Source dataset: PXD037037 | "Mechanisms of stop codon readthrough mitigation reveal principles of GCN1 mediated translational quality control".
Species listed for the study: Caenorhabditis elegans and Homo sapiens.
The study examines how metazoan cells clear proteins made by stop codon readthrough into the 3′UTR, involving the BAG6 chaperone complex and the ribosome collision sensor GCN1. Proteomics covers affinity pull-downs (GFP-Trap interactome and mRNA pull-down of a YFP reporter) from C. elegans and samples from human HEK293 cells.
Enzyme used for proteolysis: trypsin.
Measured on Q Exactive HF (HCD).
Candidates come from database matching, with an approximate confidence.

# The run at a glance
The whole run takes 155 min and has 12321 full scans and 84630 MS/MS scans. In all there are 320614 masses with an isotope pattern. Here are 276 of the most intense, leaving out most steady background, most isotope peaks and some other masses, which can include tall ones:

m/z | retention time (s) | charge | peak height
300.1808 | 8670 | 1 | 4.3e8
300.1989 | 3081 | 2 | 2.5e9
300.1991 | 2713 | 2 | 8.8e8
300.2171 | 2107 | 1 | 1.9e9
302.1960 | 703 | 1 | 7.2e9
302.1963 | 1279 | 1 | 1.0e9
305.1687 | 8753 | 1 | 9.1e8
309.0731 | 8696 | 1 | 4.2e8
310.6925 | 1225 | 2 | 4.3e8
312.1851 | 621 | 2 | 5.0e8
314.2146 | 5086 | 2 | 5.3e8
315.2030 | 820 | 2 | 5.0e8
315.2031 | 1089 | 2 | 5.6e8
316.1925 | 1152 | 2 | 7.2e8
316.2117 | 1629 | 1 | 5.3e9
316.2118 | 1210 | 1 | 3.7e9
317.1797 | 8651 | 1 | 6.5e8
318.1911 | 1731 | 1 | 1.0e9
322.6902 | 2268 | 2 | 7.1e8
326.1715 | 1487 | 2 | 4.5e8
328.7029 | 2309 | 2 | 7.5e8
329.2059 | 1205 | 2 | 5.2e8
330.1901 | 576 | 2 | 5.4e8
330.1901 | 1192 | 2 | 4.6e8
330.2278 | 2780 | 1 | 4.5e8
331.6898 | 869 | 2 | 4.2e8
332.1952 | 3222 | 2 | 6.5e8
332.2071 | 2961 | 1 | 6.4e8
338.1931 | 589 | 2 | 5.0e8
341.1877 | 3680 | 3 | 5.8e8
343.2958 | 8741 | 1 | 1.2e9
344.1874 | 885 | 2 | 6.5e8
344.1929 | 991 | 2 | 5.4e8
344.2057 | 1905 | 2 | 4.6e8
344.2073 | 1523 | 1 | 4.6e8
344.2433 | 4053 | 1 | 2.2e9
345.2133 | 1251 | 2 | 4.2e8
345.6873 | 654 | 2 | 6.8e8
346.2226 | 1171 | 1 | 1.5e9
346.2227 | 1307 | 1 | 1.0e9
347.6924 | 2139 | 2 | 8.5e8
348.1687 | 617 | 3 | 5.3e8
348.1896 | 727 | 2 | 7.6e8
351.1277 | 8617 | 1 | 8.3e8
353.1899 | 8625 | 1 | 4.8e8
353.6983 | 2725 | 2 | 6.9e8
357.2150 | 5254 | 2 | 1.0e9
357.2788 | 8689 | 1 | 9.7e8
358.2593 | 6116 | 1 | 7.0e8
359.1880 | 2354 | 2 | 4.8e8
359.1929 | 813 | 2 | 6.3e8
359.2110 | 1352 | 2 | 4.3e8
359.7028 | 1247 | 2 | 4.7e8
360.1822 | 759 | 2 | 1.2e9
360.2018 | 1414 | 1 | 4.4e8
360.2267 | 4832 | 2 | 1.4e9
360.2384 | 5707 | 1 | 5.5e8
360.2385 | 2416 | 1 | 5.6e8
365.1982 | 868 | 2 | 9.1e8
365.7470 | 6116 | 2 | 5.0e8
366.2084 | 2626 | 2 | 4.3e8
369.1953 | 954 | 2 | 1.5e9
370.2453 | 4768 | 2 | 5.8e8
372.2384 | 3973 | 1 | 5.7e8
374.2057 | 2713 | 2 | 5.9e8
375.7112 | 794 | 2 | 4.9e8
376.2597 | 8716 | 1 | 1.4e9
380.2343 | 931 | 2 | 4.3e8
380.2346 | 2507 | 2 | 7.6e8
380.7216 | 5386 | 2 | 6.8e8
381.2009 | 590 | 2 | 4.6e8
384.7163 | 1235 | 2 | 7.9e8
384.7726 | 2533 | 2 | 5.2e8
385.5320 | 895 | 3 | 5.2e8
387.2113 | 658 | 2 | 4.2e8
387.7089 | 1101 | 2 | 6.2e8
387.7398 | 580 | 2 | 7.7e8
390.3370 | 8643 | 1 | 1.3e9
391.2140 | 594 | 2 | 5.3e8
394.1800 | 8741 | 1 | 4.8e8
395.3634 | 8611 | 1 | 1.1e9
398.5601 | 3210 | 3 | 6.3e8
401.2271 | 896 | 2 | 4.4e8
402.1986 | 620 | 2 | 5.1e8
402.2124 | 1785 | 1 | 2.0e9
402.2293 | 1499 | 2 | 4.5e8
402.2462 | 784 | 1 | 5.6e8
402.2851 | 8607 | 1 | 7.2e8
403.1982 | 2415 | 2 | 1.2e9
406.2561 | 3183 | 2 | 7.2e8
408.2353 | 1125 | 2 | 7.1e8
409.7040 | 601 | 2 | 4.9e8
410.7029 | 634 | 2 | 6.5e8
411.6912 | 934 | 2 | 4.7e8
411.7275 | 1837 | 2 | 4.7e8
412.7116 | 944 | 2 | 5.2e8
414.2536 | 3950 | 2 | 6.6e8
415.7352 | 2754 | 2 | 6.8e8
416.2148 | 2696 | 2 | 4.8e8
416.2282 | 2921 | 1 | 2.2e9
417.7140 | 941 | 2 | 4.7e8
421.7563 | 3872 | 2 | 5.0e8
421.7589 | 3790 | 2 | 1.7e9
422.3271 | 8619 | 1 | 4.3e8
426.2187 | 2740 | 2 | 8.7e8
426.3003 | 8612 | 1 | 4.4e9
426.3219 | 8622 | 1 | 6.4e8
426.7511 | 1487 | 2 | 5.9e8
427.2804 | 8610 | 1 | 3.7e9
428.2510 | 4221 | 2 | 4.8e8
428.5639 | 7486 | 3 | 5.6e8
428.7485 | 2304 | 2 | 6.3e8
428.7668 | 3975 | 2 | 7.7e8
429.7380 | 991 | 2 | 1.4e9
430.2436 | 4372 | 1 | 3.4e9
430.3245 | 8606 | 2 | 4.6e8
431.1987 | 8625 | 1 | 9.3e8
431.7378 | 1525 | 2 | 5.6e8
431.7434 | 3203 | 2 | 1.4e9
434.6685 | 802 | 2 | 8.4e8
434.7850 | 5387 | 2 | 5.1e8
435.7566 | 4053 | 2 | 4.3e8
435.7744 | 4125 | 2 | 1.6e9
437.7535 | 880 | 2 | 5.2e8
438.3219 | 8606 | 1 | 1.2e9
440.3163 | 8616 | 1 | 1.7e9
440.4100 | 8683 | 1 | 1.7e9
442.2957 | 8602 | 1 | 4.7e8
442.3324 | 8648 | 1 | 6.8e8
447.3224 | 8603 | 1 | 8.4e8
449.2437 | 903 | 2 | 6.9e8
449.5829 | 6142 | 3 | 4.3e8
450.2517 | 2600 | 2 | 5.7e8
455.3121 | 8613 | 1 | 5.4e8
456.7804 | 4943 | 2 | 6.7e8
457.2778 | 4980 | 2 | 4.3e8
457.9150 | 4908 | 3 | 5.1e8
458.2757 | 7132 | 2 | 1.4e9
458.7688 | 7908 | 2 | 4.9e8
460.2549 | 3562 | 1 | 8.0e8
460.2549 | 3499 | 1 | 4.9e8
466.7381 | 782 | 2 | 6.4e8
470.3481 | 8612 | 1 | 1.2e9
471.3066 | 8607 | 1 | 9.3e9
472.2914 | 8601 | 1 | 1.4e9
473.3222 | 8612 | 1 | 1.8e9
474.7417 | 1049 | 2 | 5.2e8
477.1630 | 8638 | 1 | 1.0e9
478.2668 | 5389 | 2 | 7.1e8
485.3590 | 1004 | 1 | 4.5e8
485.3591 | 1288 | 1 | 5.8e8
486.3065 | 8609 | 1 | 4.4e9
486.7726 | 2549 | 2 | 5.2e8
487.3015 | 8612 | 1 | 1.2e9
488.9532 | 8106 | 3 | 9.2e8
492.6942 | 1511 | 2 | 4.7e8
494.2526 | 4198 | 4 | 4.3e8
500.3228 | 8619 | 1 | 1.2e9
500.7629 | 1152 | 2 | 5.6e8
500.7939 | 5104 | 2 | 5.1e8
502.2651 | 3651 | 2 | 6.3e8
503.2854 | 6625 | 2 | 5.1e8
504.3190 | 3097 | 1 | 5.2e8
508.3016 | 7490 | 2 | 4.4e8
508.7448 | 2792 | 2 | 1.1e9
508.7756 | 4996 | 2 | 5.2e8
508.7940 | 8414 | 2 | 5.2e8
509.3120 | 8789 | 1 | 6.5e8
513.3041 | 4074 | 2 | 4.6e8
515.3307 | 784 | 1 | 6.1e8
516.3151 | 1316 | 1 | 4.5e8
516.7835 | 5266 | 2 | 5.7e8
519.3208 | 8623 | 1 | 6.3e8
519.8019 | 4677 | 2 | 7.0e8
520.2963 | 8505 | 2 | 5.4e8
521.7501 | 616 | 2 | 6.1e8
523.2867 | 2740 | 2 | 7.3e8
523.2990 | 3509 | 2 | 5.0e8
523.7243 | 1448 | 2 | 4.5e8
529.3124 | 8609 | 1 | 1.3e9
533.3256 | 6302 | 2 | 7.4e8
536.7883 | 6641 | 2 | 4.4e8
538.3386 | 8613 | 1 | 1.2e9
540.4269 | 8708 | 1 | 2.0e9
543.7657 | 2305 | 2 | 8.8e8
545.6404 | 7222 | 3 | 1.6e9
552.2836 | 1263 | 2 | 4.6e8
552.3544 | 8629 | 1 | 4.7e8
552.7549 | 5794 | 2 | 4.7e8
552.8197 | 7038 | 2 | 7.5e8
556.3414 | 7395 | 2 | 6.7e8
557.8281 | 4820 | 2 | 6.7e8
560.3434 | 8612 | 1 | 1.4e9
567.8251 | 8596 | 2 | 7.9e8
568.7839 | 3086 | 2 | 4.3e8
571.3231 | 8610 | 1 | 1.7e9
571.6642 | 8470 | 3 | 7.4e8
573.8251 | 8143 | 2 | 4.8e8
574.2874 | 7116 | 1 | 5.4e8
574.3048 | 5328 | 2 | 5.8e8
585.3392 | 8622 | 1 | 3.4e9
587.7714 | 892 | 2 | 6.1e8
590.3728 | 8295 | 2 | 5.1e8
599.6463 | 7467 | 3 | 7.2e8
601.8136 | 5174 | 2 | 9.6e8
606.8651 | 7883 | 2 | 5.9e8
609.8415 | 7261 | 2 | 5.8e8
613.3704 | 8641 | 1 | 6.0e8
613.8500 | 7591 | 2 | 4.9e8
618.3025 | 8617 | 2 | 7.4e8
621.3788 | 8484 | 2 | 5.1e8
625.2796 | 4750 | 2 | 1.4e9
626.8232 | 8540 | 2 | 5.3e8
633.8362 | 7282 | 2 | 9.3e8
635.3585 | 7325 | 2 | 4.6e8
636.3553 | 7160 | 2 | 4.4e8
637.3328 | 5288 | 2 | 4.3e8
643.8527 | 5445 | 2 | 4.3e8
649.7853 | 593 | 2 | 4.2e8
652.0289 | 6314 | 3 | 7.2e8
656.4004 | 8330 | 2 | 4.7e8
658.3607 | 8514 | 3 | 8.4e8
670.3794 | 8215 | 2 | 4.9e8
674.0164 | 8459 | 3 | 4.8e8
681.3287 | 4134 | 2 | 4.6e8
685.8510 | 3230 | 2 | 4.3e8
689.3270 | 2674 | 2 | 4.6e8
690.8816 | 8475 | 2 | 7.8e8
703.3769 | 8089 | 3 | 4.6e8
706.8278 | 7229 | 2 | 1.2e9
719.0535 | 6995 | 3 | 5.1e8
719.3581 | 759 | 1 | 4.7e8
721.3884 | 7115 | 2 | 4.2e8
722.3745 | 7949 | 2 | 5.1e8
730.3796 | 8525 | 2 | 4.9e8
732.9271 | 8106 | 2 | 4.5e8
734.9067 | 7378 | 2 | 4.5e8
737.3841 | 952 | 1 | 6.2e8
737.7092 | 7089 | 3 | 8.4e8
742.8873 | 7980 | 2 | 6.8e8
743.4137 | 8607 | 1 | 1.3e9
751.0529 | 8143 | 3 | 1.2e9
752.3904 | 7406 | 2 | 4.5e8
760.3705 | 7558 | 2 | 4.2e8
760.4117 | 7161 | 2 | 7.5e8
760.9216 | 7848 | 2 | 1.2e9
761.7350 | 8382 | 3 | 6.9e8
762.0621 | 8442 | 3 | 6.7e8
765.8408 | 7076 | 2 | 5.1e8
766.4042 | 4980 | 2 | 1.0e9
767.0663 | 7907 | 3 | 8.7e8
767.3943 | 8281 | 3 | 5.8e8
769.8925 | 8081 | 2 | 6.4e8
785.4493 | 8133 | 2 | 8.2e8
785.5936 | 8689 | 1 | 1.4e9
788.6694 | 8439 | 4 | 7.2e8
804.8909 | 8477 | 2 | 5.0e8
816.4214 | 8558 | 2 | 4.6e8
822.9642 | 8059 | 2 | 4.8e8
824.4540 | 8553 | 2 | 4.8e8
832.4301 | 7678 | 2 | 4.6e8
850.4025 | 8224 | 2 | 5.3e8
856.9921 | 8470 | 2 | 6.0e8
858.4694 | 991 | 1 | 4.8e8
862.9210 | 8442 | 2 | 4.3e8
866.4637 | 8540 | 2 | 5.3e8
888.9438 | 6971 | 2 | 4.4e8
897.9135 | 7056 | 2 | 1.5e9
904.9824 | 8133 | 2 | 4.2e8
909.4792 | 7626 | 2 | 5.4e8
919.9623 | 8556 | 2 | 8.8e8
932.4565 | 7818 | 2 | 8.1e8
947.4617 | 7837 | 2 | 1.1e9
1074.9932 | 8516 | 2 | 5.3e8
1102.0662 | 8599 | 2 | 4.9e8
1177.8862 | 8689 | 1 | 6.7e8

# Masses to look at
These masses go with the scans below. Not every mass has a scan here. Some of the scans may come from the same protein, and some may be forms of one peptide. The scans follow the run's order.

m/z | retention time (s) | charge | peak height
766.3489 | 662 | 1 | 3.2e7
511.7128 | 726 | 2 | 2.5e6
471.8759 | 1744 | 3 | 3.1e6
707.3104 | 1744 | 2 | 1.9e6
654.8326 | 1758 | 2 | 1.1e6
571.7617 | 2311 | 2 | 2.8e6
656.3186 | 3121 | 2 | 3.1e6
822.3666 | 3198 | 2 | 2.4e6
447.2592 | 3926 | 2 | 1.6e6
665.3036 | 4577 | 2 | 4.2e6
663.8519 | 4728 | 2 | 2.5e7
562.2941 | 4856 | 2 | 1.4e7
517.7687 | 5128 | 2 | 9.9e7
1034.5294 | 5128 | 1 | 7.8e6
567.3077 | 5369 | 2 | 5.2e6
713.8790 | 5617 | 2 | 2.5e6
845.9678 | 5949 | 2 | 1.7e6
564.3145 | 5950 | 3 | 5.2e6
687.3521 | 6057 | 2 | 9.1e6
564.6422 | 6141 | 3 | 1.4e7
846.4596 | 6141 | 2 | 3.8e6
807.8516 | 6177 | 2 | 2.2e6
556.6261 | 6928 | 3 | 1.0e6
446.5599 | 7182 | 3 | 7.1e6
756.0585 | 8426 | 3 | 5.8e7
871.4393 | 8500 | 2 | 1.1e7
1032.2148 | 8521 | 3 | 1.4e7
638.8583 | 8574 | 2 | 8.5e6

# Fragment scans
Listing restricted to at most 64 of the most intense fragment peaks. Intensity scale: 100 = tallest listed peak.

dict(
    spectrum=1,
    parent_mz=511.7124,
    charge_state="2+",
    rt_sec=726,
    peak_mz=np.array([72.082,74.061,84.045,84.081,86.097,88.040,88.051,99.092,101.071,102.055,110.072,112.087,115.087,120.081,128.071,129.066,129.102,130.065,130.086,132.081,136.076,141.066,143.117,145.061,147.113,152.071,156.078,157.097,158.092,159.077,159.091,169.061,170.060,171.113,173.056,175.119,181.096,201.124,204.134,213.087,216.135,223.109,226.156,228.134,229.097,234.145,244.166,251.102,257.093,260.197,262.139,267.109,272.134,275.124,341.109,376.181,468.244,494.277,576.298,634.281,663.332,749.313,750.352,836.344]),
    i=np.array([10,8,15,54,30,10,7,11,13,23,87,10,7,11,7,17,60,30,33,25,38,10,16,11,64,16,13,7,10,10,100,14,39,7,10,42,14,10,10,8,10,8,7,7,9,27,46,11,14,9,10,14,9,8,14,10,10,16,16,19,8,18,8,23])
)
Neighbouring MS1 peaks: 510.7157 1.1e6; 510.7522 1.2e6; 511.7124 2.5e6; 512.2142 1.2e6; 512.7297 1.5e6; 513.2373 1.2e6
Peaks accounted for: 147.113 (y1), 262.139 (y2), 376.181 (y3), 634.281 (y6), 749.313 (y7), 836.344 (y8), 129.102 (y1-H2O), 130.086 (y1-NH3), 84.081 (immonium K-NH3), 88.040 (immonium D), 159.091 (immonium W)
Peptide candidates:
#1 WSDGSNNDK, probability 95%
Source protein: Multifunctional procollagen lysine hydroxylase and glycosyltransferase (let-268, Q20679)

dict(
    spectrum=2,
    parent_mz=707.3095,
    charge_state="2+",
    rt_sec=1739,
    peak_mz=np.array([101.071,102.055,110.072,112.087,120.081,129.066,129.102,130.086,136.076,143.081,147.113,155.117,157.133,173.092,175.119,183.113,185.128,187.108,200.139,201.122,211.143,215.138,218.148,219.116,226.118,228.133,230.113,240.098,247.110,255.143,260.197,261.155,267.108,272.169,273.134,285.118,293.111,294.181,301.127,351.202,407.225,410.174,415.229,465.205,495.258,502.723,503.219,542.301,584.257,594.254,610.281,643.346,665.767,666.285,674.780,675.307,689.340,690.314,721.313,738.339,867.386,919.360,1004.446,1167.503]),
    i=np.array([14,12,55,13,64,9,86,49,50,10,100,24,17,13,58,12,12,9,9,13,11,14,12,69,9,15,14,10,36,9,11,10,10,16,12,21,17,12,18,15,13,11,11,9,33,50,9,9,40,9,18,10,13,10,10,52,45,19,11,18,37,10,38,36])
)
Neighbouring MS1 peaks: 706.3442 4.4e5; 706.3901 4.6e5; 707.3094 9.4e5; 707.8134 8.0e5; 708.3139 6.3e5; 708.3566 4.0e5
Peaks accounted for: 147.113 (y1), 294.181 (y2), 351.202 (y3), 495.258 (y5), 610.281 (y6), 738.339 (y7), 867.386 (y8), 1004.446 (y9), 502.723 (y9++), 1167.503 (y10), 584.257 (y10++), 247.110 (b2), 410.174 (b3), 919.360 (b7), 129.102 (y1-H2O), 130.086 (y1-NH3), 721.313 (y7-NH3), 183.113 (b2-CH4SO), 219.116 (a2), 675.307 (p-CH4SO++), 267.108 (int(HE)), 273.134 (int(YH-CO)), 301.127 (int(YH)), 101.071 (immonium Q), 102.055 (immonium E), 110.072 (immonium H), 120.081 (immonium F), 136.076 (immonium Y)
Peptide candidates:
#1 M[Oxidation]VYHEQDGSGFK, probability 99%
Source protein: Intestinal acid phosphatase (pho-1, Q19076)

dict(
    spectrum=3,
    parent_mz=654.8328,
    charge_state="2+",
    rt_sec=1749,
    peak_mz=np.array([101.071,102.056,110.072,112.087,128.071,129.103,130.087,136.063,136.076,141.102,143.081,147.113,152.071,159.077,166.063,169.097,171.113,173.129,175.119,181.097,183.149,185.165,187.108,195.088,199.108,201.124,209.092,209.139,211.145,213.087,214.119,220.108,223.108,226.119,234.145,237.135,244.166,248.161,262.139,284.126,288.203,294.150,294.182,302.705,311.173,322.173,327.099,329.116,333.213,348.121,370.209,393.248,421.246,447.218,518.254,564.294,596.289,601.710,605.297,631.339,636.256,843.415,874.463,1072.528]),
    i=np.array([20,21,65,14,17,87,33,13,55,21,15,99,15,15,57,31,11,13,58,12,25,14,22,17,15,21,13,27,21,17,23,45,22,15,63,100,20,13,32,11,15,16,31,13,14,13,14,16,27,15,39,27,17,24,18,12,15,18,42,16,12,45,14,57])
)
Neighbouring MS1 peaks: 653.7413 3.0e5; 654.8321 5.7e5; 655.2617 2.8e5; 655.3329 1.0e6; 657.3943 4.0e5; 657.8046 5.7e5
Peaks accounted for: 147.113 (y1), 262.139 (y2), 447.218 (y4), 518.254 (y5), 631.339 (y6), 843.415 (y8), 1072.528 (y11), 605.297 (y12++), 237.135 (b2), 294.150 (b3), 129.103 (y1-H2O), 130.087 (y1-NH3), 596.289 (y12-H2O++), 209.139 (a2), 284.126 (int(APD)), 370.209 (int(IAGQ)), 101.071 (immonium Q), 110.072 (immonium H)
Peptide candidates:
#1 VHGTAPDIAGQDK, probability 99%
Source protein: Probable isocitrate dehydrogenase [NAD] subunit alpha, mitochondrial (idha-1, Q93714)

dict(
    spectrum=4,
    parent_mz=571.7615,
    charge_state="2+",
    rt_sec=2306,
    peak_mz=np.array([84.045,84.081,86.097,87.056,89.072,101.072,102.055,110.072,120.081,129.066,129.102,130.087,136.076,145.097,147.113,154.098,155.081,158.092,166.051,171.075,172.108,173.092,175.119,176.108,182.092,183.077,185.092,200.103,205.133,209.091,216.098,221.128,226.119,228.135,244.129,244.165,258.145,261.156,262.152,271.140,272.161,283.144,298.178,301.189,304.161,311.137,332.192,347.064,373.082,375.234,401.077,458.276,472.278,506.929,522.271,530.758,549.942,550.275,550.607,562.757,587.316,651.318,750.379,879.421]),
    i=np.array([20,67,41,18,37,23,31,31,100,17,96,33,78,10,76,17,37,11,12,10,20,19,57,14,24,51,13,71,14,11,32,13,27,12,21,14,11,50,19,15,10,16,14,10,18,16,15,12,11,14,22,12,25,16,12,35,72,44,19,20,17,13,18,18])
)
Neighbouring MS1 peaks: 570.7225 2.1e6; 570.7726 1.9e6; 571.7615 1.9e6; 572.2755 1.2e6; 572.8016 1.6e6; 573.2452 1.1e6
Peaks accounted for: 175.119 (y1), 262.152 (y2), 375.234 (y3), 522.271 (y4), 651.318 (y5), 200.103 (b2), 158.092 (y1-NH3), 458.276 (y4-CH4SO), 587.316 (y5-CH4SO), 750.379 (y6-CH4SO), 879.421 (y7-CH4SO), 182.092 (b2-H2O), 183.077 (b2-NH3), 311.137 (b3-H2O), 101.072 (a1), 172.108 (a2), 562.757 (p-H2O++), 84.045 (immonium E-H2O), 86.097 (immonium L/I), 102.055 (immonium E), 136.076 (immonium Y)
Peptide candidates:
#1 QAEYEM[Oxidation]ISR, probability 99%
Source protein: Calx-beta domain-containing protein (ncx-2, H2KYP2)

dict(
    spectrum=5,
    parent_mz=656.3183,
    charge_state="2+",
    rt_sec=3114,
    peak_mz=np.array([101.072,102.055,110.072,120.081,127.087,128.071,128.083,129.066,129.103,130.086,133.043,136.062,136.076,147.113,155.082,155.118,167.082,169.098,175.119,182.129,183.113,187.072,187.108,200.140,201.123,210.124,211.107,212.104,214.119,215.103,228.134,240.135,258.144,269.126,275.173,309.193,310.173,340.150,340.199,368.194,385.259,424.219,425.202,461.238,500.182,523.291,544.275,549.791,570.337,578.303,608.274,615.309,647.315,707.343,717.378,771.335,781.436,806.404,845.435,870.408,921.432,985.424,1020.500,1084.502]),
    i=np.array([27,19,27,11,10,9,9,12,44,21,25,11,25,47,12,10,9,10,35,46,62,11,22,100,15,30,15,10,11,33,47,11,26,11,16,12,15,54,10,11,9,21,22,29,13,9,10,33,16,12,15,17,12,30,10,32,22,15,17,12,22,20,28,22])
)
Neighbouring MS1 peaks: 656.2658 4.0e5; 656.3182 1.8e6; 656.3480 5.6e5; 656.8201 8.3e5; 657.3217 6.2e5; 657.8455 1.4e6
Peaks accounted for: 147.113 (y1), 275.173 (y2), 461.238 (y4), 608.274 (y5), 771.335 (y6), 870.408 (y7), 985.424 (y8), 1084.502 (y9), 228.134 (b2), 129.103 (y1-H2O), 130.086 (y1-NH3), 258.144 (y2-NH3), 544.275 (y5-CH4SO), 707.343 (y6-CH4SO), 806.404 (y7-CH4SO), 921.432 (y8-CH4SO), 1020.500 (y9-CH4SO), 210.124 (b2-H2O), 211.107 (b2-NH3), 309.193 (b3-H2O), 310.173 (b3-NH3), 424.219 (b4-H2O), 425.202 (b4-NH3), 523.291 (b5-H2O), 101.072 (a1), 200.140 (a2), 647.315 (p-H2O++), 187.072 (int(GE)), 187.108 (int(VD-CO)), 215.103 (int(VD)), 102.055 (immonium E), 136.076 (immonium Y)
Peptide candidates:
#1 QVVDVYM[Oxidation]GEQK, probability 99%
Source protein: Disease resistance R13L4/SHOC-2-like LRR domain-containing protein (CELE_F56A8.3, Q95ZS5)

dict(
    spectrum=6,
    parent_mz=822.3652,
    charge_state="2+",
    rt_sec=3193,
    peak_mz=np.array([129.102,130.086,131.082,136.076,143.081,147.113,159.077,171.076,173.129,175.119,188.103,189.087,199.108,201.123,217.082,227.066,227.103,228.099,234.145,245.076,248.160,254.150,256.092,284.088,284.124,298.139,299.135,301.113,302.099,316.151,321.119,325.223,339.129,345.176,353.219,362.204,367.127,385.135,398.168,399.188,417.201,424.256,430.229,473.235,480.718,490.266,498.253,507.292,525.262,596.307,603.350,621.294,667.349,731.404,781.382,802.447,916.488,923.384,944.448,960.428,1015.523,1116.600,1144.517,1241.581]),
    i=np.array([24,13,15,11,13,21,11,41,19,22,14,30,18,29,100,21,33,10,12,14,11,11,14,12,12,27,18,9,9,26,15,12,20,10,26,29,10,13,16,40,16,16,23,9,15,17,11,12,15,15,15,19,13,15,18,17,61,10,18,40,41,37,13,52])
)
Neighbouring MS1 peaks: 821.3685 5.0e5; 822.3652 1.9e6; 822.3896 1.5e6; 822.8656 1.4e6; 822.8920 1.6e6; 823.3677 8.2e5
Peaks accounted for: 147.113 (y1), 248.160 (y2), 362.204 (y3), 525.262 (y4), 596.307 (y5), 667.349 (y6), 781.382 (y7), 944.448 (y8), 1144.517 (y10), 1241.581 (y11), 621.294 (y11++), 245.076 (b2), 302.099 (b3), 129.102 (y1-H2O), 130.086 (y1-NH3), 345.176 (y3-NH3), 227.066 (b2-H2O), 284.088 (b3-H2O), 385.135 (b4-H2O), 217.082 (a2), 298.139 (int(PEA)), 399.188 (int(TPEA)), 136.076 (immonium Y)
Peptide candidates:
#1 EDGTPEAYNAAYNTK, probability 99%
Source protein: Multifunctional procollagen lysine hydroxylase and glycosyltransferase (let-268, Q20679)

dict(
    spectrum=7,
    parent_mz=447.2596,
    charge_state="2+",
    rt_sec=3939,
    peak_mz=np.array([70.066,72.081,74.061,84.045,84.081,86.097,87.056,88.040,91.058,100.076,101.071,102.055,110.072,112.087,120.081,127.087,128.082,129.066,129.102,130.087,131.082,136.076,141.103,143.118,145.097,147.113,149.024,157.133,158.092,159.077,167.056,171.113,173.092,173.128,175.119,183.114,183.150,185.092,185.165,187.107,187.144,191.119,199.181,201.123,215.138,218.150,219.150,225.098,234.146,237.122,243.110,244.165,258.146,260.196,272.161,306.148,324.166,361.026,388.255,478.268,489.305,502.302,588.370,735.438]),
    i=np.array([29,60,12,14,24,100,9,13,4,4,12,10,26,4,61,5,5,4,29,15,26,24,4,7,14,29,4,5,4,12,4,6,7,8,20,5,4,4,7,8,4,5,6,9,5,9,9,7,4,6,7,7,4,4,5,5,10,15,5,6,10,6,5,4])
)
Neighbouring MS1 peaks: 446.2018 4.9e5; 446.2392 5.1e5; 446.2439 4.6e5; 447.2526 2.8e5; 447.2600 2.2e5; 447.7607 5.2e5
Peaks accounted for: 147.113 (y1), 218.150 (y2), 388.255 (y4), 489.305 (y5), 588.370 (y6), 735.438 (y7), 159.077 (b2), 306.148 (b3), 129.102 (y1-H2O), 130.087 (y1-NH3), 201.123 (y2-NH3), 131.082 (a2), 143.118 (int(GI-CO)), 171.113 (int(GI)), 258.146 (int(VTG)), 272.161 (int(TGI)), 72.081 (immonium V), 74.061 (immonium T), 84.081 (immonium K-NH3), 86.097 (immonium L/I), 120.081 (immonium F)
Peptide candidates:
#1 SAFVTGIAK, probability 99%
Source protein: Cytoplasmic FMR1-interacting protein homolog (gex-2, O44518)

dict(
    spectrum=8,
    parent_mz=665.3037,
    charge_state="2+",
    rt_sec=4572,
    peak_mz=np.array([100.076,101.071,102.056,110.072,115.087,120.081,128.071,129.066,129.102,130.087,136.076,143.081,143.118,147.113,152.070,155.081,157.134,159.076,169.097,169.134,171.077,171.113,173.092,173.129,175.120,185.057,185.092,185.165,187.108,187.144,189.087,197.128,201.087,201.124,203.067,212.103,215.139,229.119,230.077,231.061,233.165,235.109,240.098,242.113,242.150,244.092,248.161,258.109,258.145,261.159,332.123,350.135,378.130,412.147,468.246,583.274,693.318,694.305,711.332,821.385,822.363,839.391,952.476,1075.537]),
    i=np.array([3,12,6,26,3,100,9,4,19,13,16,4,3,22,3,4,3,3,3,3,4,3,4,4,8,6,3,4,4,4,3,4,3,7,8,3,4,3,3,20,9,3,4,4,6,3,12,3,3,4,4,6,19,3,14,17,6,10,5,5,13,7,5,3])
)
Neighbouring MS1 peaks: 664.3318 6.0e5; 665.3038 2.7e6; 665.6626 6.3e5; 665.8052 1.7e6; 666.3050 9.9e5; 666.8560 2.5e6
Peaks accounted for: 147.113 (y1), 248.161 (y2), 468.246 (y4), 583.274 (y5), 711.332 (y6), 839.391 (y7), 952.476 (y8), 231.061 (b2), 378.130 (b3), 129.102 (y1-H2O), 130.087 (y1-NH3), 693.318 (y6-H2O), 694.305 (y6-NH3), 821.385 (y7-H2O), 822.363 (y7-NH3), 203.067 (a2), 350.135 (a3), 233.165 (int(FL-CO)), 242.150 (int(LQ)), 244.092 (int(QN[Deamidated])), 261.159 (int(FL)), 101.071 (immonium Q), 120.081 (immonium F), 136.076 (immonium Y)
Peptide candidates:
#1 DDFLQQN[Deamidated]GYTK, probability 99%
Source protein: V-type proton ATPase catalytic subunit A (vha-13, Q9XW92)

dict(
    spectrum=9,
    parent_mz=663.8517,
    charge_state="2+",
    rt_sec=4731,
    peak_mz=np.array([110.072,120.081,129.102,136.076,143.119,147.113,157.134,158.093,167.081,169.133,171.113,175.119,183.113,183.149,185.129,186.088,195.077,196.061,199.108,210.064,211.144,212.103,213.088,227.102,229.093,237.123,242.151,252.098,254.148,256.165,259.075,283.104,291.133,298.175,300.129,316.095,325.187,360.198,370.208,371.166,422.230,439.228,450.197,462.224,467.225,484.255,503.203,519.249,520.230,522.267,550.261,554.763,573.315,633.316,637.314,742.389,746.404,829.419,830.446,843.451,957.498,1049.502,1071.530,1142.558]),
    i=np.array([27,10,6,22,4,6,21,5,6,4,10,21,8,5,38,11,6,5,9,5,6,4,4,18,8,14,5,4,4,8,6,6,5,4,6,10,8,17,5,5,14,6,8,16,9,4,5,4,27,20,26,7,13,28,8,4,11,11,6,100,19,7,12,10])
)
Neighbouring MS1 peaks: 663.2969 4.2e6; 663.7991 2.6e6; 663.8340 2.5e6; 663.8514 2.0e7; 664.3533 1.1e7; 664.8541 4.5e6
Peaks accounted for: 175.119 (y1), 360.198 (y3), 520.230 (y4), 633.316 (y5), 746.404 (y6), 843.451 (y7), 422.230 (y7++), 957.498 (y8), 1071.530 (y9), 1142.558 (y10), 185.129 (b2), 256.165 (b3), 370.208 (b4), 484.255 (b5), 158.093 (y1-NH3), 503.203 (y4-NH3), 467.225 (b5-NH3), 157.134 (a2), 183.149 (int(PL-CO)), 186.088 (int(AN)), 211.144 (int(PL)), 212.103 (int(NP)), 229.093 (int(NN)), 300.129 (int(ANN)), 325.187 (int(NPL)), 371.166 (int(AANN)), 439.228 (int(NNPL))
Peptide candidates:
#1 LAANNPLLC[Carbamidomethyl]GQR, probability 99%
Source protein: V-type proton ATPase catalytic subunit A (vha-13, Q9XW92)

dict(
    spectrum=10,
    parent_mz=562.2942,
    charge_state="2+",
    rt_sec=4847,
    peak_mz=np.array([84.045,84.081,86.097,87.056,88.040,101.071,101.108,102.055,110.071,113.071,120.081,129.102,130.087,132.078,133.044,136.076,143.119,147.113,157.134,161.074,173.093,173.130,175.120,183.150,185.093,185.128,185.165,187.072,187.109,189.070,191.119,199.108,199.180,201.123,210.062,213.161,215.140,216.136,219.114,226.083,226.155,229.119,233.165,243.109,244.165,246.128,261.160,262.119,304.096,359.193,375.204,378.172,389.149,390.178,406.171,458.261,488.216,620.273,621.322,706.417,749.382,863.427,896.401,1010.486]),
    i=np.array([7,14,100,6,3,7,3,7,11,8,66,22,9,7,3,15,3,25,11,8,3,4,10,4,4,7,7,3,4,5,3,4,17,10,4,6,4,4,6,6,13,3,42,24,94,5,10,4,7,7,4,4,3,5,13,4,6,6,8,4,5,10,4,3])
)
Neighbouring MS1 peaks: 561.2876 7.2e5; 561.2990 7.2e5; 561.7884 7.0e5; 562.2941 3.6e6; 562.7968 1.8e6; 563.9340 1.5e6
Peaks accounted for: 147.113 (y1), 244.165 (y2), 359.193 (y3), 458.261 (y4), 621.322 (y5), 749.382 (y6), 863.427 (y7), 1010.486 (y8), 261.160 (b2), 375.204 (b3), 129.102 (y1-H2O), 130.087 (y1-NH3), 226.155 (y2-H2O), 233.165 (a2), 243.109 (int(NQ)), 262.119 (int(FN)), 390.178 (int(FNQ)), 406.171 (int(NQY)), 84.045 (immonium Q-NH3), 84.081 (immonium K-NH3), 86.097 (immonium L/I), 87.056 (immonium N), 88.040 (immonium D), 101.071 (immonium Q), 101.108 (immonium K), 120.081 (immonium F), 136.076 (immonium Y)
Peptide candidates:
#1 LFNQYVDPK, probability 99%
Source protein: Defective in cullin neddylation protein 1 (dcn-1, Q9U3C8)

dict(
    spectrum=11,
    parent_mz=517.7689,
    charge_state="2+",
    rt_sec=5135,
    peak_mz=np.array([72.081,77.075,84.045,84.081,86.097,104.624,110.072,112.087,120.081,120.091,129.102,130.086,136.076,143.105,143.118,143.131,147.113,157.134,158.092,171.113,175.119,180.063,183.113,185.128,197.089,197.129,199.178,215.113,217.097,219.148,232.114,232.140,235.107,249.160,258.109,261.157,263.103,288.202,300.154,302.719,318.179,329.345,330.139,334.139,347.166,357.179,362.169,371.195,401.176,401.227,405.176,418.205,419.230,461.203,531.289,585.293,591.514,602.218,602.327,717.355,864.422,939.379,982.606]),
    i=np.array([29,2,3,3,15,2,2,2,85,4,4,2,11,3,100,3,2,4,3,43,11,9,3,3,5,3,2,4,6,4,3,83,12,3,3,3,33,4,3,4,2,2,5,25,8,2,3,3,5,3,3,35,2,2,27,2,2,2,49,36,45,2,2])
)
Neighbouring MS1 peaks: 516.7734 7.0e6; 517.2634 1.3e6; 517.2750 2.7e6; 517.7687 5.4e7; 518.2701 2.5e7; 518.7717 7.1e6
Peaks accounted for: 175.119 (y1), 232.140 (y2), 347.166 (y3), 418.205 (y4), 531.289 (y5), 602.327 (y6), 717.355 (y7), 864.422 (y8), 171.113 (b2), 318.179 (b3), 158.092 (y1-NH3), 215.113 (y2-NH3), 330.139 (y3-NH3), 401.176 (y4-NH3), 143.118 (a2), 157.134 (int(AI-CO)), 185.128 (int(AI)), 235.107 (int(FD-CO)), 263.103 (int(FD)), 300.154 (int(DAI)), 334.139 (int(FDA)), 357.179 (int(IADG)), 362.169 (int(VFD)), 371.195 (int(DAIA)), 72.081 (immonium V), 86.097 (immonium L/I), 112.087 (immonium R-NH3), 120.081 (immonium F)
Peptide candidates:
#1 AVFDAIADGR, probability 99%
Source protein: Probable isocitrate dehydrogenase [NAD] subunit alpha, mitochondrial (idha-1, Q93714)

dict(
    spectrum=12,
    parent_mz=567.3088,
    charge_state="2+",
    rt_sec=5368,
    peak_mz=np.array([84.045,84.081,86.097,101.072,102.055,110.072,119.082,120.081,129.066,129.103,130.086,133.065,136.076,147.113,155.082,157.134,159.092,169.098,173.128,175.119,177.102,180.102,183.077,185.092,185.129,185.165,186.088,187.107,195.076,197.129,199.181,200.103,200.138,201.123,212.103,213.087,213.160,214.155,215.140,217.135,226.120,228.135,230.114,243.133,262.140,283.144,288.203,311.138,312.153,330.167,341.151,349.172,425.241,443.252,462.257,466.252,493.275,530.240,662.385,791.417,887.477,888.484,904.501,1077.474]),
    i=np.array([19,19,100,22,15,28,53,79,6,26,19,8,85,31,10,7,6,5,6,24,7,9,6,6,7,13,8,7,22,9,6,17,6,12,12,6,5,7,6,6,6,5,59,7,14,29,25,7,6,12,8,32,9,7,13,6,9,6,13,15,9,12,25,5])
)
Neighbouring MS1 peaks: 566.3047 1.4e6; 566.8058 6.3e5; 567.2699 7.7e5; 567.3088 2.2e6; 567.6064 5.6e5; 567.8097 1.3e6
Peaks accounted for: 147.113 (y1), 262.140 (y2), 349.172 (y3), 462.257 (y4), 791.417 (y7), 904.501 (y8), 230.114 (b2), 129.103 (y1-H2O), 130.086 (y1-NH3), 887.477 (y8-NH3), 212.103 (b2-H2O), 213.087 (b2-NH3), 330.167 (int(LES)), 443.252 (int(LESL)), 84.045 (immonium E-H2O), 84.081 (immonium K-NH3), 86.097 (immonium L/I), 101.072 (immonium Q), 102.055 (immonium E)
Peptide candidates:
#1 TQLESLISDK, probability 99%
Source protein: Cytoplasmic FMR1-interacting protein homolog (gex-2, O44518)

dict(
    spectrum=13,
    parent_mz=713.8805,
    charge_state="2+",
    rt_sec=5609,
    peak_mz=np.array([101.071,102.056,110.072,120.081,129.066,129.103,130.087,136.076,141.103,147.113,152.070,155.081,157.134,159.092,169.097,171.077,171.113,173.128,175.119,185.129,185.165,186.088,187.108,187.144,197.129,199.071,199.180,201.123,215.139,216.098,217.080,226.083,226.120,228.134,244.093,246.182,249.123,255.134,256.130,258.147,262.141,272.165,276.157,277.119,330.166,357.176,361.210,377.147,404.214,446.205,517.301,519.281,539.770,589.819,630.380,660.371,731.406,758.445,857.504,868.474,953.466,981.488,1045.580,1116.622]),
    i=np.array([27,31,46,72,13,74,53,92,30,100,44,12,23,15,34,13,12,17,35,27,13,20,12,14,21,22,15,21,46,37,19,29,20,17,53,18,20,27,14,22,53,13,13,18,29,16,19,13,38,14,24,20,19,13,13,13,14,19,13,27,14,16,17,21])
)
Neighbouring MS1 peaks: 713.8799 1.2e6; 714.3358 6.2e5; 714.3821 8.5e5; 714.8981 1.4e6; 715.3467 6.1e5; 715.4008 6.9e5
Peaks accounted for: 147.113 (y1), 262.141 (y2), 361.210 (y3), 660.371 (y5), 731.406 (y6), 868.474 (y7), 185.129 (b2), 446.205 (b4), 953.466 (b8), 129.103 (y1-H2O), 130.087 (y1-NH3), 157.134 (a2), 110.072 (immonium H), 159.092 (immonium W)
Peptide candidates:
#1 IAM[Oxidation]NIHAWIVDK, probability 99%
Source protein: Disease resistance R13L4/SHOC-2-like LRR domain-containing protein (CELE_F56A8.3, Q95ZS5)

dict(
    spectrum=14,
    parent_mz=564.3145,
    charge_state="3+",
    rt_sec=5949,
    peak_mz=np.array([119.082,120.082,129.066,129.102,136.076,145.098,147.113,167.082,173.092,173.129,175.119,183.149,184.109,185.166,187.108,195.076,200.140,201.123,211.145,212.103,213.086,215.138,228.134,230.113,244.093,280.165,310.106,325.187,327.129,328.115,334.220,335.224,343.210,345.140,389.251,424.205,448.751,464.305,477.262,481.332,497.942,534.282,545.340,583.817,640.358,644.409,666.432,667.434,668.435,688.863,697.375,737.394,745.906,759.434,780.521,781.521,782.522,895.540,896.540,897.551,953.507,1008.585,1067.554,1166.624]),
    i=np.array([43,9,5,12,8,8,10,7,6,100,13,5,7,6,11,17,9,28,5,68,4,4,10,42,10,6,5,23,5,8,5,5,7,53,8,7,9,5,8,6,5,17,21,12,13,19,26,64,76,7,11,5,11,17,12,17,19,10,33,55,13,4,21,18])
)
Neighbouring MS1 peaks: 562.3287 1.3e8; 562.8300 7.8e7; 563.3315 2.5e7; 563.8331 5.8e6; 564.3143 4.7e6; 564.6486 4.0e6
Peaks accounted for: 175.119 (y1), 389.251 (y3), 545.340 (y5), 644.409 (y6), 759.434 (y7), 448.751 (y8++), 953.507 (y9), 477.262 (y9++), 1067.554 (y10), 534.282 (y10++), 1166.624 (y11), 583.817 (y11++), 640.358 (y12++), 697.375 (y13++), 745.906 (y14++), 201.123 (b2), 688.863 (y13-NH3++), 737.394 (y14-NH3++), 280.165 (b3-H2O), 173.129 (a2), 325.187 (int(PNI))
Peptide candidates:
#1 TVPNIVNGHDVGVLTR, probability 99%
Source protein: Intestinal acid phosphatase (pho-1, Q19076)

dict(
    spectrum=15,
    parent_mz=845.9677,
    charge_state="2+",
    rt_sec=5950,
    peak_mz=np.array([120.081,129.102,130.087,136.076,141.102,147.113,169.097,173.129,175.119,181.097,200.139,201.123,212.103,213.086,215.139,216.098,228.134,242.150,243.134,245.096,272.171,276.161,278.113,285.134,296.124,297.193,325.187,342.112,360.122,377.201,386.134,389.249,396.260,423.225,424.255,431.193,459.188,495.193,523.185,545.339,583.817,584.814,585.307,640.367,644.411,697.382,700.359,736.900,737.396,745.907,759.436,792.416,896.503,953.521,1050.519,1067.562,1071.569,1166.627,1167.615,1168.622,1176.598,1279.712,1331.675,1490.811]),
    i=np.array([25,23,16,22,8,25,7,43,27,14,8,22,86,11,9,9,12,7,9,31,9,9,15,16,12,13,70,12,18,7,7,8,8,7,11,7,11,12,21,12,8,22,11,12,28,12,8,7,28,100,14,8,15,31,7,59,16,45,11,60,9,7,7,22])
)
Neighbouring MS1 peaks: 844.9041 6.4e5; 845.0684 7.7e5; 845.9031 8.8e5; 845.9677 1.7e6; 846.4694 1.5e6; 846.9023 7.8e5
Same neutral mass as scan 14, in a different charge state and at about the same time. Shared peaks include scan 14's y7, y9, y10, y11, y11++, y12++, y13++ and y14++.
Peaks accounted for: 175.119 (y1), 389.249 (y3), 545.339 (y5), 644.411 (y6), 759.436 (y7), 896.503 (y8), 953.521 (y9), 1067.562 (y10), 1166.627 (y11), 583.817 (y11++), 1279.712 (y12), 640.367 (y12++), 697.382 (y13++), 1490.811 (y14), 745.907 (y14++), 201.123 (b2), 736.900 (y14-H2O++), 737.396 (y14-NH3++), 173.129 (a2), 200.139 (int(NI-CO)), 212.103 (int(PN)), 215.139 (int(LT)), 228.134 (int(NI)), 325.187 (int(PNI)), 424.255 (int(VPNI))
Peptide candidates:
#1 TVPNIVNGHDVGVLTR, probability 99%
Source protein: Intestinal acid phosphatase (pho-1, Q19076)
Probably mixed in: M[Oxidation]PDYPPEVQQLTEK, 2+, precursor 845.91. Ions: 147.113 (y1), 245.096 (b2), 360.122 (b3), 377.201 (y3), 523.185 (b4), 1071.569 (y9), 1168.622 (y10)

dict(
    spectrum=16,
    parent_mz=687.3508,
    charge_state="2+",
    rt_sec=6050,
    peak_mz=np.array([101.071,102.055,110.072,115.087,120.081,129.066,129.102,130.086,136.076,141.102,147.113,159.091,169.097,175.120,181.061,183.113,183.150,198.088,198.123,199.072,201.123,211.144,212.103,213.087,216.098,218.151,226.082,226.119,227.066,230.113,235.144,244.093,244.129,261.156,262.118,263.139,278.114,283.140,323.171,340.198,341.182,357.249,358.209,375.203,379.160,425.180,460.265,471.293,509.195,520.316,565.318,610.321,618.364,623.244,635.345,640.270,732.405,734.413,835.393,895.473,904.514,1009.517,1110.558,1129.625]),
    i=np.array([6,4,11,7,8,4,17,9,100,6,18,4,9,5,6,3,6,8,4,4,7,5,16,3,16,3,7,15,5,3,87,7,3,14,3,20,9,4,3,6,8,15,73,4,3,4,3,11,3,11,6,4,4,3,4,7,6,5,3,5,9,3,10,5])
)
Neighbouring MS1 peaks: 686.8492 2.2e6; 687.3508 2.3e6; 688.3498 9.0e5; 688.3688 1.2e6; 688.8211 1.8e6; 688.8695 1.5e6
Peaks accounted for: 147.113 (y1), 261.156 (y2), 358.209 (y3), 471.293 (y4), 618.364 (y5), 732.405 (y6), 895.473 (y7), 1009.517 (y8), 1110.558 (y9), 263.139 (b2), 129.102 (y1-H2O), 130.086 (y1-NH3), 244.129 (y2-NH3), 340.198 (y3-H2O), 341.182 (y3-NH3), 235.144 (a2), 183.113 (int(VT-H2O)), 183.150 (int(LP-CO)), 198.088 (int(TN-H2O)), 201.123 (int(VT)), 211.144 (int(LP)), 212.103 (int(PN)), 216.098 (int(TN)), 262.118 (int(NF)), 278.114 (int(NY)), 375.203 (int(NFL)), 379.160 (int(TNY)), 425.180 (int(YNF)), 120.081 (immonium F), 136.076 (immonium Y)
Peptide candidates:
#1 YVTNYNFLPNK via the M+1 peak, probability 99%
Source protein: Intestinal acid phosphatase (pho-1, Q19076)

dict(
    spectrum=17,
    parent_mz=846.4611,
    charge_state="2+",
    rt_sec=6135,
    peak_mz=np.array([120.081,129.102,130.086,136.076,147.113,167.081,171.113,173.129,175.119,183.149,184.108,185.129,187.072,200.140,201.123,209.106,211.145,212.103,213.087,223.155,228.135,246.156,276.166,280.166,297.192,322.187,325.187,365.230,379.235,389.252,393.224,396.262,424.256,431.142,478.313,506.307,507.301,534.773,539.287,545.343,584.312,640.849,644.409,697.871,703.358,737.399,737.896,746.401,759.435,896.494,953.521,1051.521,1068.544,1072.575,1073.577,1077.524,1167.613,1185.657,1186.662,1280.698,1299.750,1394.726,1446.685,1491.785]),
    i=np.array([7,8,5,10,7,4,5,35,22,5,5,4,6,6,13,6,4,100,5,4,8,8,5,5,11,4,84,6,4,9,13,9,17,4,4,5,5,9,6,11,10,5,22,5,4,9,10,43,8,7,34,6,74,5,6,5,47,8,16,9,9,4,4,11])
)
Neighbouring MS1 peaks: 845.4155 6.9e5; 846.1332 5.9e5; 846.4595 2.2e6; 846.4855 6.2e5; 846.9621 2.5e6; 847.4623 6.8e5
Relative to scan 14, this peptide measures about 0.99 Da heavier. Recurring here: scan 14's b2, y1, y3, y5, y6, y7 and y9. Shifted by that mass, divided by the ion's charge: that scan's y10 to 1068.544, y10++ to 534.773, y11 to 1167.613, y11++ to 584.312, y12++ to 640.849.
Peaks accounted for: 175.119 (y1), 276.166 (y2), 389.252 (y3), 545.343 (y5), 644.409 (y6), 759.435 (y7), 896.494 (y8), 953.521 (y9), 1068.544 (y10), 534.773 (y10++), 1167.613 (y11), 584.312 (y11++), 1280.698 (y12), 640.849 (y12++), 1394.726 (y13), 697.871 (y13++), 1491.785 (y14), 746.401 (y14++), 201.123 (b2), 1051.521 (y10-NH3), 737.399 (y14-H2O++), 737.896 (y14-NH3++), 280.166 (b3-H2O), 173.129 (a2), 184.108 (int(PN-CO)), 200.140 (int(NI-CO)), 212.103 (int(PN)), 228.135 (int(NI)), 325.187 (int(PNI)), 424.256 (int(VPNI))
Peptide candidates:
#1 TVPNIVN[Deamidated]GHDVGVLTR, probability 99%
Source protein: Intestinal acid phosphatase (pho-1, Q19076)

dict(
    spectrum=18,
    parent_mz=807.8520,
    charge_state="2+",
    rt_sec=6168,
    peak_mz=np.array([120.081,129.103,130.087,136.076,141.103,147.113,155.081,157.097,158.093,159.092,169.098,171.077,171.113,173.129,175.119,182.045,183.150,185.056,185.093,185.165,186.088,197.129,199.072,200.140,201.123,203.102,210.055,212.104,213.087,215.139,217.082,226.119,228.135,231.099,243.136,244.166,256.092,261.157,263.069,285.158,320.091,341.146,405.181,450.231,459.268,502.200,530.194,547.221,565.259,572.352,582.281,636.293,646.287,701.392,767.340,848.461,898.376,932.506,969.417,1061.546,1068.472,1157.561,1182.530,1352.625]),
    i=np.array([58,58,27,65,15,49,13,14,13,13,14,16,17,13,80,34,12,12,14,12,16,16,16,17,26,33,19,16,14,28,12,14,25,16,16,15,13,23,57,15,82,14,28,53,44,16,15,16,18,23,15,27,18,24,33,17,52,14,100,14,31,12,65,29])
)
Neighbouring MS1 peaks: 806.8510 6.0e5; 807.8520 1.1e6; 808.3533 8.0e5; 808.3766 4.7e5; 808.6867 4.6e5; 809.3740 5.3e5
Peaks accounted for: 175.119 (y1), 450.231 (y4), 565.259 (y5), 636.293 (y6), 767.340 (y7), 898.376 (y8), 969.417 (y9), 1068.472 (y10), 1182.530 (y11), 1352.625 (y13), 263.069 (b2), 320.091 (b3), 547.221 (b5), 646.287 (b6), 158.093 (y1-NH3), 199.072 (b2-CH4SO), 256.092 (b3-CH4SO), 530.194 (b5-NH3), 171.113 (int(GL)), 200.140 (int(LN-CO)), 228.135 (int(LN)), 285.158 (int(GLN))
Peptide candidates:
#1 DM[Oxidation]GLNVAMMADSTSR, probability 99%
Source protein: V-type proton ATPase catalytic subunit A (vha-13, Q9XW92)

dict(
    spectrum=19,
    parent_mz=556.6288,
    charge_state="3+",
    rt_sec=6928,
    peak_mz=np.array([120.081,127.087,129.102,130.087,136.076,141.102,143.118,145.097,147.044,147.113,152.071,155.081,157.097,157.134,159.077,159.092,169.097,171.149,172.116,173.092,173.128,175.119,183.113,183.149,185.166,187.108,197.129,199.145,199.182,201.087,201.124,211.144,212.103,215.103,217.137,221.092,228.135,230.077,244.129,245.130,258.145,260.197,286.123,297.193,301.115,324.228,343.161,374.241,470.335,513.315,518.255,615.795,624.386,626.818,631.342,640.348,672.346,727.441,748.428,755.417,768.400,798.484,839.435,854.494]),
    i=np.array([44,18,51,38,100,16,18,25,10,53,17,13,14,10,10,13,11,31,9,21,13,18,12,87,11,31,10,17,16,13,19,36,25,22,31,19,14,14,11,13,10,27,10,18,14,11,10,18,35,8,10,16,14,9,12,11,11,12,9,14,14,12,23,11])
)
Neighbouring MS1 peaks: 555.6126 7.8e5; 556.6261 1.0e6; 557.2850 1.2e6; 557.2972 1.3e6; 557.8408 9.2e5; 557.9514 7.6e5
Peaks accounted for: 147.113 (y1), 260.197 (y2), 374.241 (y3), 624.386 (y5), 755.417 (y6), 854.494 (y7), 615.795 (y10++), 672.346 (y11++), 212.103 (b3), 129.102 (y1-H2O), 130.087 (y1-NH3), 640.348 (y11-CH4SO++), 768.400 (y13-H2O++)
Peptide candidates:
#1 GGPILNDM[Oxidation]VMHINLK, probability 99%
Source protein: Intestinal acid phosphatase (pho-1, Q19076)

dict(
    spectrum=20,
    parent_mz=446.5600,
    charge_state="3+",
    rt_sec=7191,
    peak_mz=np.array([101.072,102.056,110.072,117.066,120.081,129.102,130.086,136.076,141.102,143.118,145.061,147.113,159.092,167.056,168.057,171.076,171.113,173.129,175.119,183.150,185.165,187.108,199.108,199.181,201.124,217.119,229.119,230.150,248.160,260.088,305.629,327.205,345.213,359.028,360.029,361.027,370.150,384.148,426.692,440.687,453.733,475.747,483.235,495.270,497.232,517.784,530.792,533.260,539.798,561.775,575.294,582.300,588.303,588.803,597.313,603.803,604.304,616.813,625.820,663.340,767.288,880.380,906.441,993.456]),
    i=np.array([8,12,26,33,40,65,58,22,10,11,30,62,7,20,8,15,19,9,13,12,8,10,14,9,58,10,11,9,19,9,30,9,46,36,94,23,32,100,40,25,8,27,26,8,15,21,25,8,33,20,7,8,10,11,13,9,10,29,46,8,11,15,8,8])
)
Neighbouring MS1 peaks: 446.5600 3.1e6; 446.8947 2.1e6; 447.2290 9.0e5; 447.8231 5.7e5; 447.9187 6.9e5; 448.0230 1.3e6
Peaks accounted for: 147.113 (y1), 248.160 (y2), 345.213 (y3), 561.775 (y10++), 625.820 (y11++), 880.380 (b8), 440.687 (b8++), 993.456 (b9), 497.232 (b9++), 129.102 (y1-H2O), 130.086 (y1-NH3), 230.150 (y2-H2O), 327.205 (y3-H2O), 616.813 (y11-H2O++), 199.108 (b2-NH3), 136.076 (immonium Y)
Peptide candidates:
#1 SKDDSPSYLPTK, probability 98%
Source protein: HEAT repeat-containing protein 5A (HEATR5A, Q86XA9, Homo sapiens)

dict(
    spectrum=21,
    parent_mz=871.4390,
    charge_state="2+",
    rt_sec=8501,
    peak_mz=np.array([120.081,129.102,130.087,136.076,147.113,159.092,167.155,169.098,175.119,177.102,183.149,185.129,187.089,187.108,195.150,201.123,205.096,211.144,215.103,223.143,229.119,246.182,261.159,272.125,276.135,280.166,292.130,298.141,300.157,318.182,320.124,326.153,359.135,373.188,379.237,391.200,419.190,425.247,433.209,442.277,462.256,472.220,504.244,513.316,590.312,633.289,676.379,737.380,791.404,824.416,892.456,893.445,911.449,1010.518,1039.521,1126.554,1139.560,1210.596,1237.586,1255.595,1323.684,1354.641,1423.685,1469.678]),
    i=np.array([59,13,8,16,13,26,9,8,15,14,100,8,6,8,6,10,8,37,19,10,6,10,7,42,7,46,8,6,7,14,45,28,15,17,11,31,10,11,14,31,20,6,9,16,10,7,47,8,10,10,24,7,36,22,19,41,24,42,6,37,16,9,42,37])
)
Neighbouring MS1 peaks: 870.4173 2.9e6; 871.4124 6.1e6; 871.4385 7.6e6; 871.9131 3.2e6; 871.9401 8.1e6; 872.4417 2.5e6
Peaks accounted for: 147.113 (y1), 246.182 (y2), 462.256 (y4), 590.312 (y5), 737.380 (y6), 824.416 (y7), 911.449 (y8), 1010.518 (y9), 1139.560 (y10), 1210.596 (y11), 1323.684 (y12), 215.103 (b2), 272.125 (b3), 419.190 (b4), 129.102 (y1-H2O), 130.087 (y1-NH3), 893.445 (y8-H2O), 187.108 (a2), 391.200 (a4), 300.157 (int(AEV)), 318.182 (int(GFL)), 320.124 (int(DGF)), 433.209 (int(DGFL)), 120.081 (immonium F)
Peptide candidates:
#1 VDGFLAEVSSFQSEVK, probability 99%
Source protein: Transmembrane protein (msa-1, P91844)

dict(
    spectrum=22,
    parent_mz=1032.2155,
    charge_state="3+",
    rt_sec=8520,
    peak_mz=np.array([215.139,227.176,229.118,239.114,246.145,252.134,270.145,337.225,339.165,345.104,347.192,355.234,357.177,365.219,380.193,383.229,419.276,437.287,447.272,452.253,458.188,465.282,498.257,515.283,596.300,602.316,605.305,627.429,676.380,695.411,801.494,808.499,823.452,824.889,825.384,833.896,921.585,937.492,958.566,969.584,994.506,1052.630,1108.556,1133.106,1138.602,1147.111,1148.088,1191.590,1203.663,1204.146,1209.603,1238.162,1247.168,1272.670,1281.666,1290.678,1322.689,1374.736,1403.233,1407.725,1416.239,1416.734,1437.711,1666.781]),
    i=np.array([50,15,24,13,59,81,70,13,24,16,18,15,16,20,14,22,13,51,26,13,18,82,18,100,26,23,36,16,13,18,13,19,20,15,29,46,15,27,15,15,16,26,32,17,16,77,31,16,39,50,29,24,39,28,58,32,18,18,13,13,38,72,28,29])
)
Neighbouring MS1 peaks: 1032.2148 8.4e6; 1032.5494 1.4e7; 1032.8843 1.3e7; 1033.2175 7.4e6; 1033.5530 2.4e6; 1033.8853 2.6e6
Peaks accounted for: no assignments
Peptide candidates: unidentified

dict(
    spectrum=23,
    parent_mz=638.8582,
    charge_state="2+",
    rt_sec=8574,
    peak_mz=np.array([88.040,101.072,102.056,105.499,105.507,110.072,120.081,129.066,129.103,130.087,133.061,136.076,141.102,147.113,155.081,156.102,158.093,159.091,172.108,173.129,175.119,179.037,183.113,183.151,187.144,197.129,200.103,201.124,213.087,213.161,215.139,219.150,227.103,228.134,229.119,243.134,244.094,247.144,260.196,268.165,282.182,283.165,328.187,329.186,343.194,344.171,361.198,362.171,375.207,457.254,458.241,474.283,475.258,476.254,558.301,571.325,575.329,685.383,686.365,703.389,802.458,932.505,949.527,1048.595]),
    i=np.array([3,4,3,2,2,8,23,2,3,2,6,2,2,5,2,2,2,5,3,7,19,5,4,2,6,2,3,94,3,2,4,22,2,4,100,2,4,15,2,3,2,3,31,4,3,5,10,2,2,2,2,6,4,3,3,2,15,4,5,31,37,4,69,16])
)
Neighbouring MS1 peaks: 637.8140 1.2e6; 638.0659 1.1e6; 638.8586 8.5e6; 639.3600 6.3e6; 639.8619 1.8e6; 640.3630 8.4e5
Peaks accounted for: 175.119 (y1), 361.198 (y2), 474.283 (y3), 575.329 (y4), 703.389 (y5), 802.458 (y6), 949.527 (y7), 1048.595 (y8), 229.119 (b2), 328.187 (b3), 475.258 (b4), 158.093 (y1-NH3), 344.171 (y2-NH3), 457.254 (y3-NH3), 558.301 (y4-NH3), 685.383 (y5-H2O), 686.365 (y5-NH3), 343.194 (y5-H2O++), 932.505 (y7-NH3), 88.040 (a1), 201.124 (a2), 187.144 (int(TL-CO)), 197.129 (int(TL-H2O)), 213.161 (int(LV)), 215.139 (int(TL)), 219.150 (int(VF-CO)), 228.134 (int(VQ)), 247.144 (int(VF)), 476.254 (int(FVQT)), 101.072 (immonium Q), 120.081 (immonium F), 159.091 (immonium W)
Peptide candidates:
#1 DLVFVQTLWR, probability 99%
Source protein: Intestinal acid phosphatase (pho-1, Q19076)

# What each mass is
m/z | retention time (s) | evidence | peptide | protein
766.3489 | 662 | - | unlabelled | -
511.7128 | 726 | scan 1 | WSDGSNNDK | let-268
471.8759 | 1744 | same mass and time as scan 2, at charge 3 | M[Oxidation]VYHEQDGSGFK | pho-1
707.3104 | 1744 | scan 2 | M[Oxidation]VYHEQDGSGFK | pho-1
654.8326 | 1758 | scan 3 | VHGTAPDIAGQDK | idha-1
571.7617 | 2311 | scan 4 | QAEYEM[Oxidation]ISR | ncx-2
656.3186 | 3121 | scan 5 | QVVDVYM[Oxidation]GEQK | Disease resistance R13L4/SHOC-2-like LRR domain-containing protein (Q95ZS5)
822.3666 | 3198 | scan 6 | EDGTPEAYNAAYNTK | let-268
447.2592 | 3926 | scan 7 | SAFVTGIAK | gex-2
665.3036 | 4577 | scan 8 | DDFLQQN[Deamidated]GYTK | vha-13
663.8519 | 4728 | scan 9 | LAANNPLLC[Carbamidomethyl]GQR | vha-13
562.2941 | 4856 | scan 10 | LFNQYVDPK | dcn-1
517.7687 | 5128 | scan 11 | AVFDAIADGR | idha-1
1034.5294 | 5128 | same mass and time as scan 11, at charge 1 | AVFDAIADGR | idha-1
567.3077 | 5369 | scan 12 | TQLESLISDK | gex-2
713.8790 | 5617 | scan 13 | IAM[Oxidation]NIHAWIVDK | Disease resistance R13L4/SHOC-2-like LRR domain-containing protein (Q95ZS5)
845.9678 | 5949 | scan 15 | TVPNIVNGHDVGVLTR | pho-1
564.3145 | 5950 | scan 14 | TVPNIVNGHDVGVLTR | pho-1
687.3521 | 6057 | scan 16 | YVTNYNFLPNK via the M+1 peak | pho-1
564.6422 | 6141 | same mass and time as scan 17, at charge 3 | TVPNIVN[Deamidated]GHDVGVLTR | pho-1
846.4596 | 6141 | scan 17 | TVPNIVN[Deamidated]GHDVGVLTR | pho-1
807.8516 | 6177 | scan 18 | DM[Oxidation]GLNVAMMADSTSR | vha-13
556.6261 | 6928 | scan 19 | GGPILNDM[Oxidation]VMHINLK | pho-1
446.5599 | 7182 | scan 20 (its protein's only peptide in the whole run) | SKDDSPSYLPTK | HEATR5A (rests on one peptide)
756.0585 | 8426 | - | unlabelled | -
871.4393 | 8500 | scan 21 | VDGFLAEVSSFQSEVK | msa-1
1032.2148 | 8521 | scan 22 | unlabelled | -
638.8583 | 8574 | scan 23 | DLVFVQTLWR | pho-1

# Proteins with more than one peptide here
- Scans 1 and 6: 2 peptides of Multifunctional procollagen lysine hydroxylase and glycosyltransferase (let-268, Q20679). These scans cover residues 223-237 and 581-589 of its 730 residues.
- Scans 2, 14, 15, 16, 17, 19 and 23: 5 peptides of Intestinal acid phosphatase (pho-1, Q19076). These scans cover residues 26-35, 84-94, 262-277, 281-295 and 368-379 of its 449 residues.
- Scans 3 and 11: 2 peptides of Probable isocitrate dehydrogenase [NAD] subunit alpha, mitochondrial (idha-1, Q93714). These scans cover residues 281-293 and 322-331 of its 358 residues.
- Scans 5 and 13: 2 peptides of Disease resistance R13L4/SHOC-2-like LRR domain-containing protein (CELE_F56A8.3, Q95ZS5). These scans cover residues 142-152 and 349-360 of its 444 residues.
- Scans 7 and 12: 2 peptides of Cytoplasmic FMR1-interacting protein homolog (gex-2, O44518). These scans cover residues 50-58 and 565-574 of its 1262 residues.
- Scans 8, 9 and 18: 3 peptides of V-type proton ATPase catalytic subunit A (vha-13, Q9XW92). These scans cover residues 210-221, 328-342 and 506-516 of its 606 residues.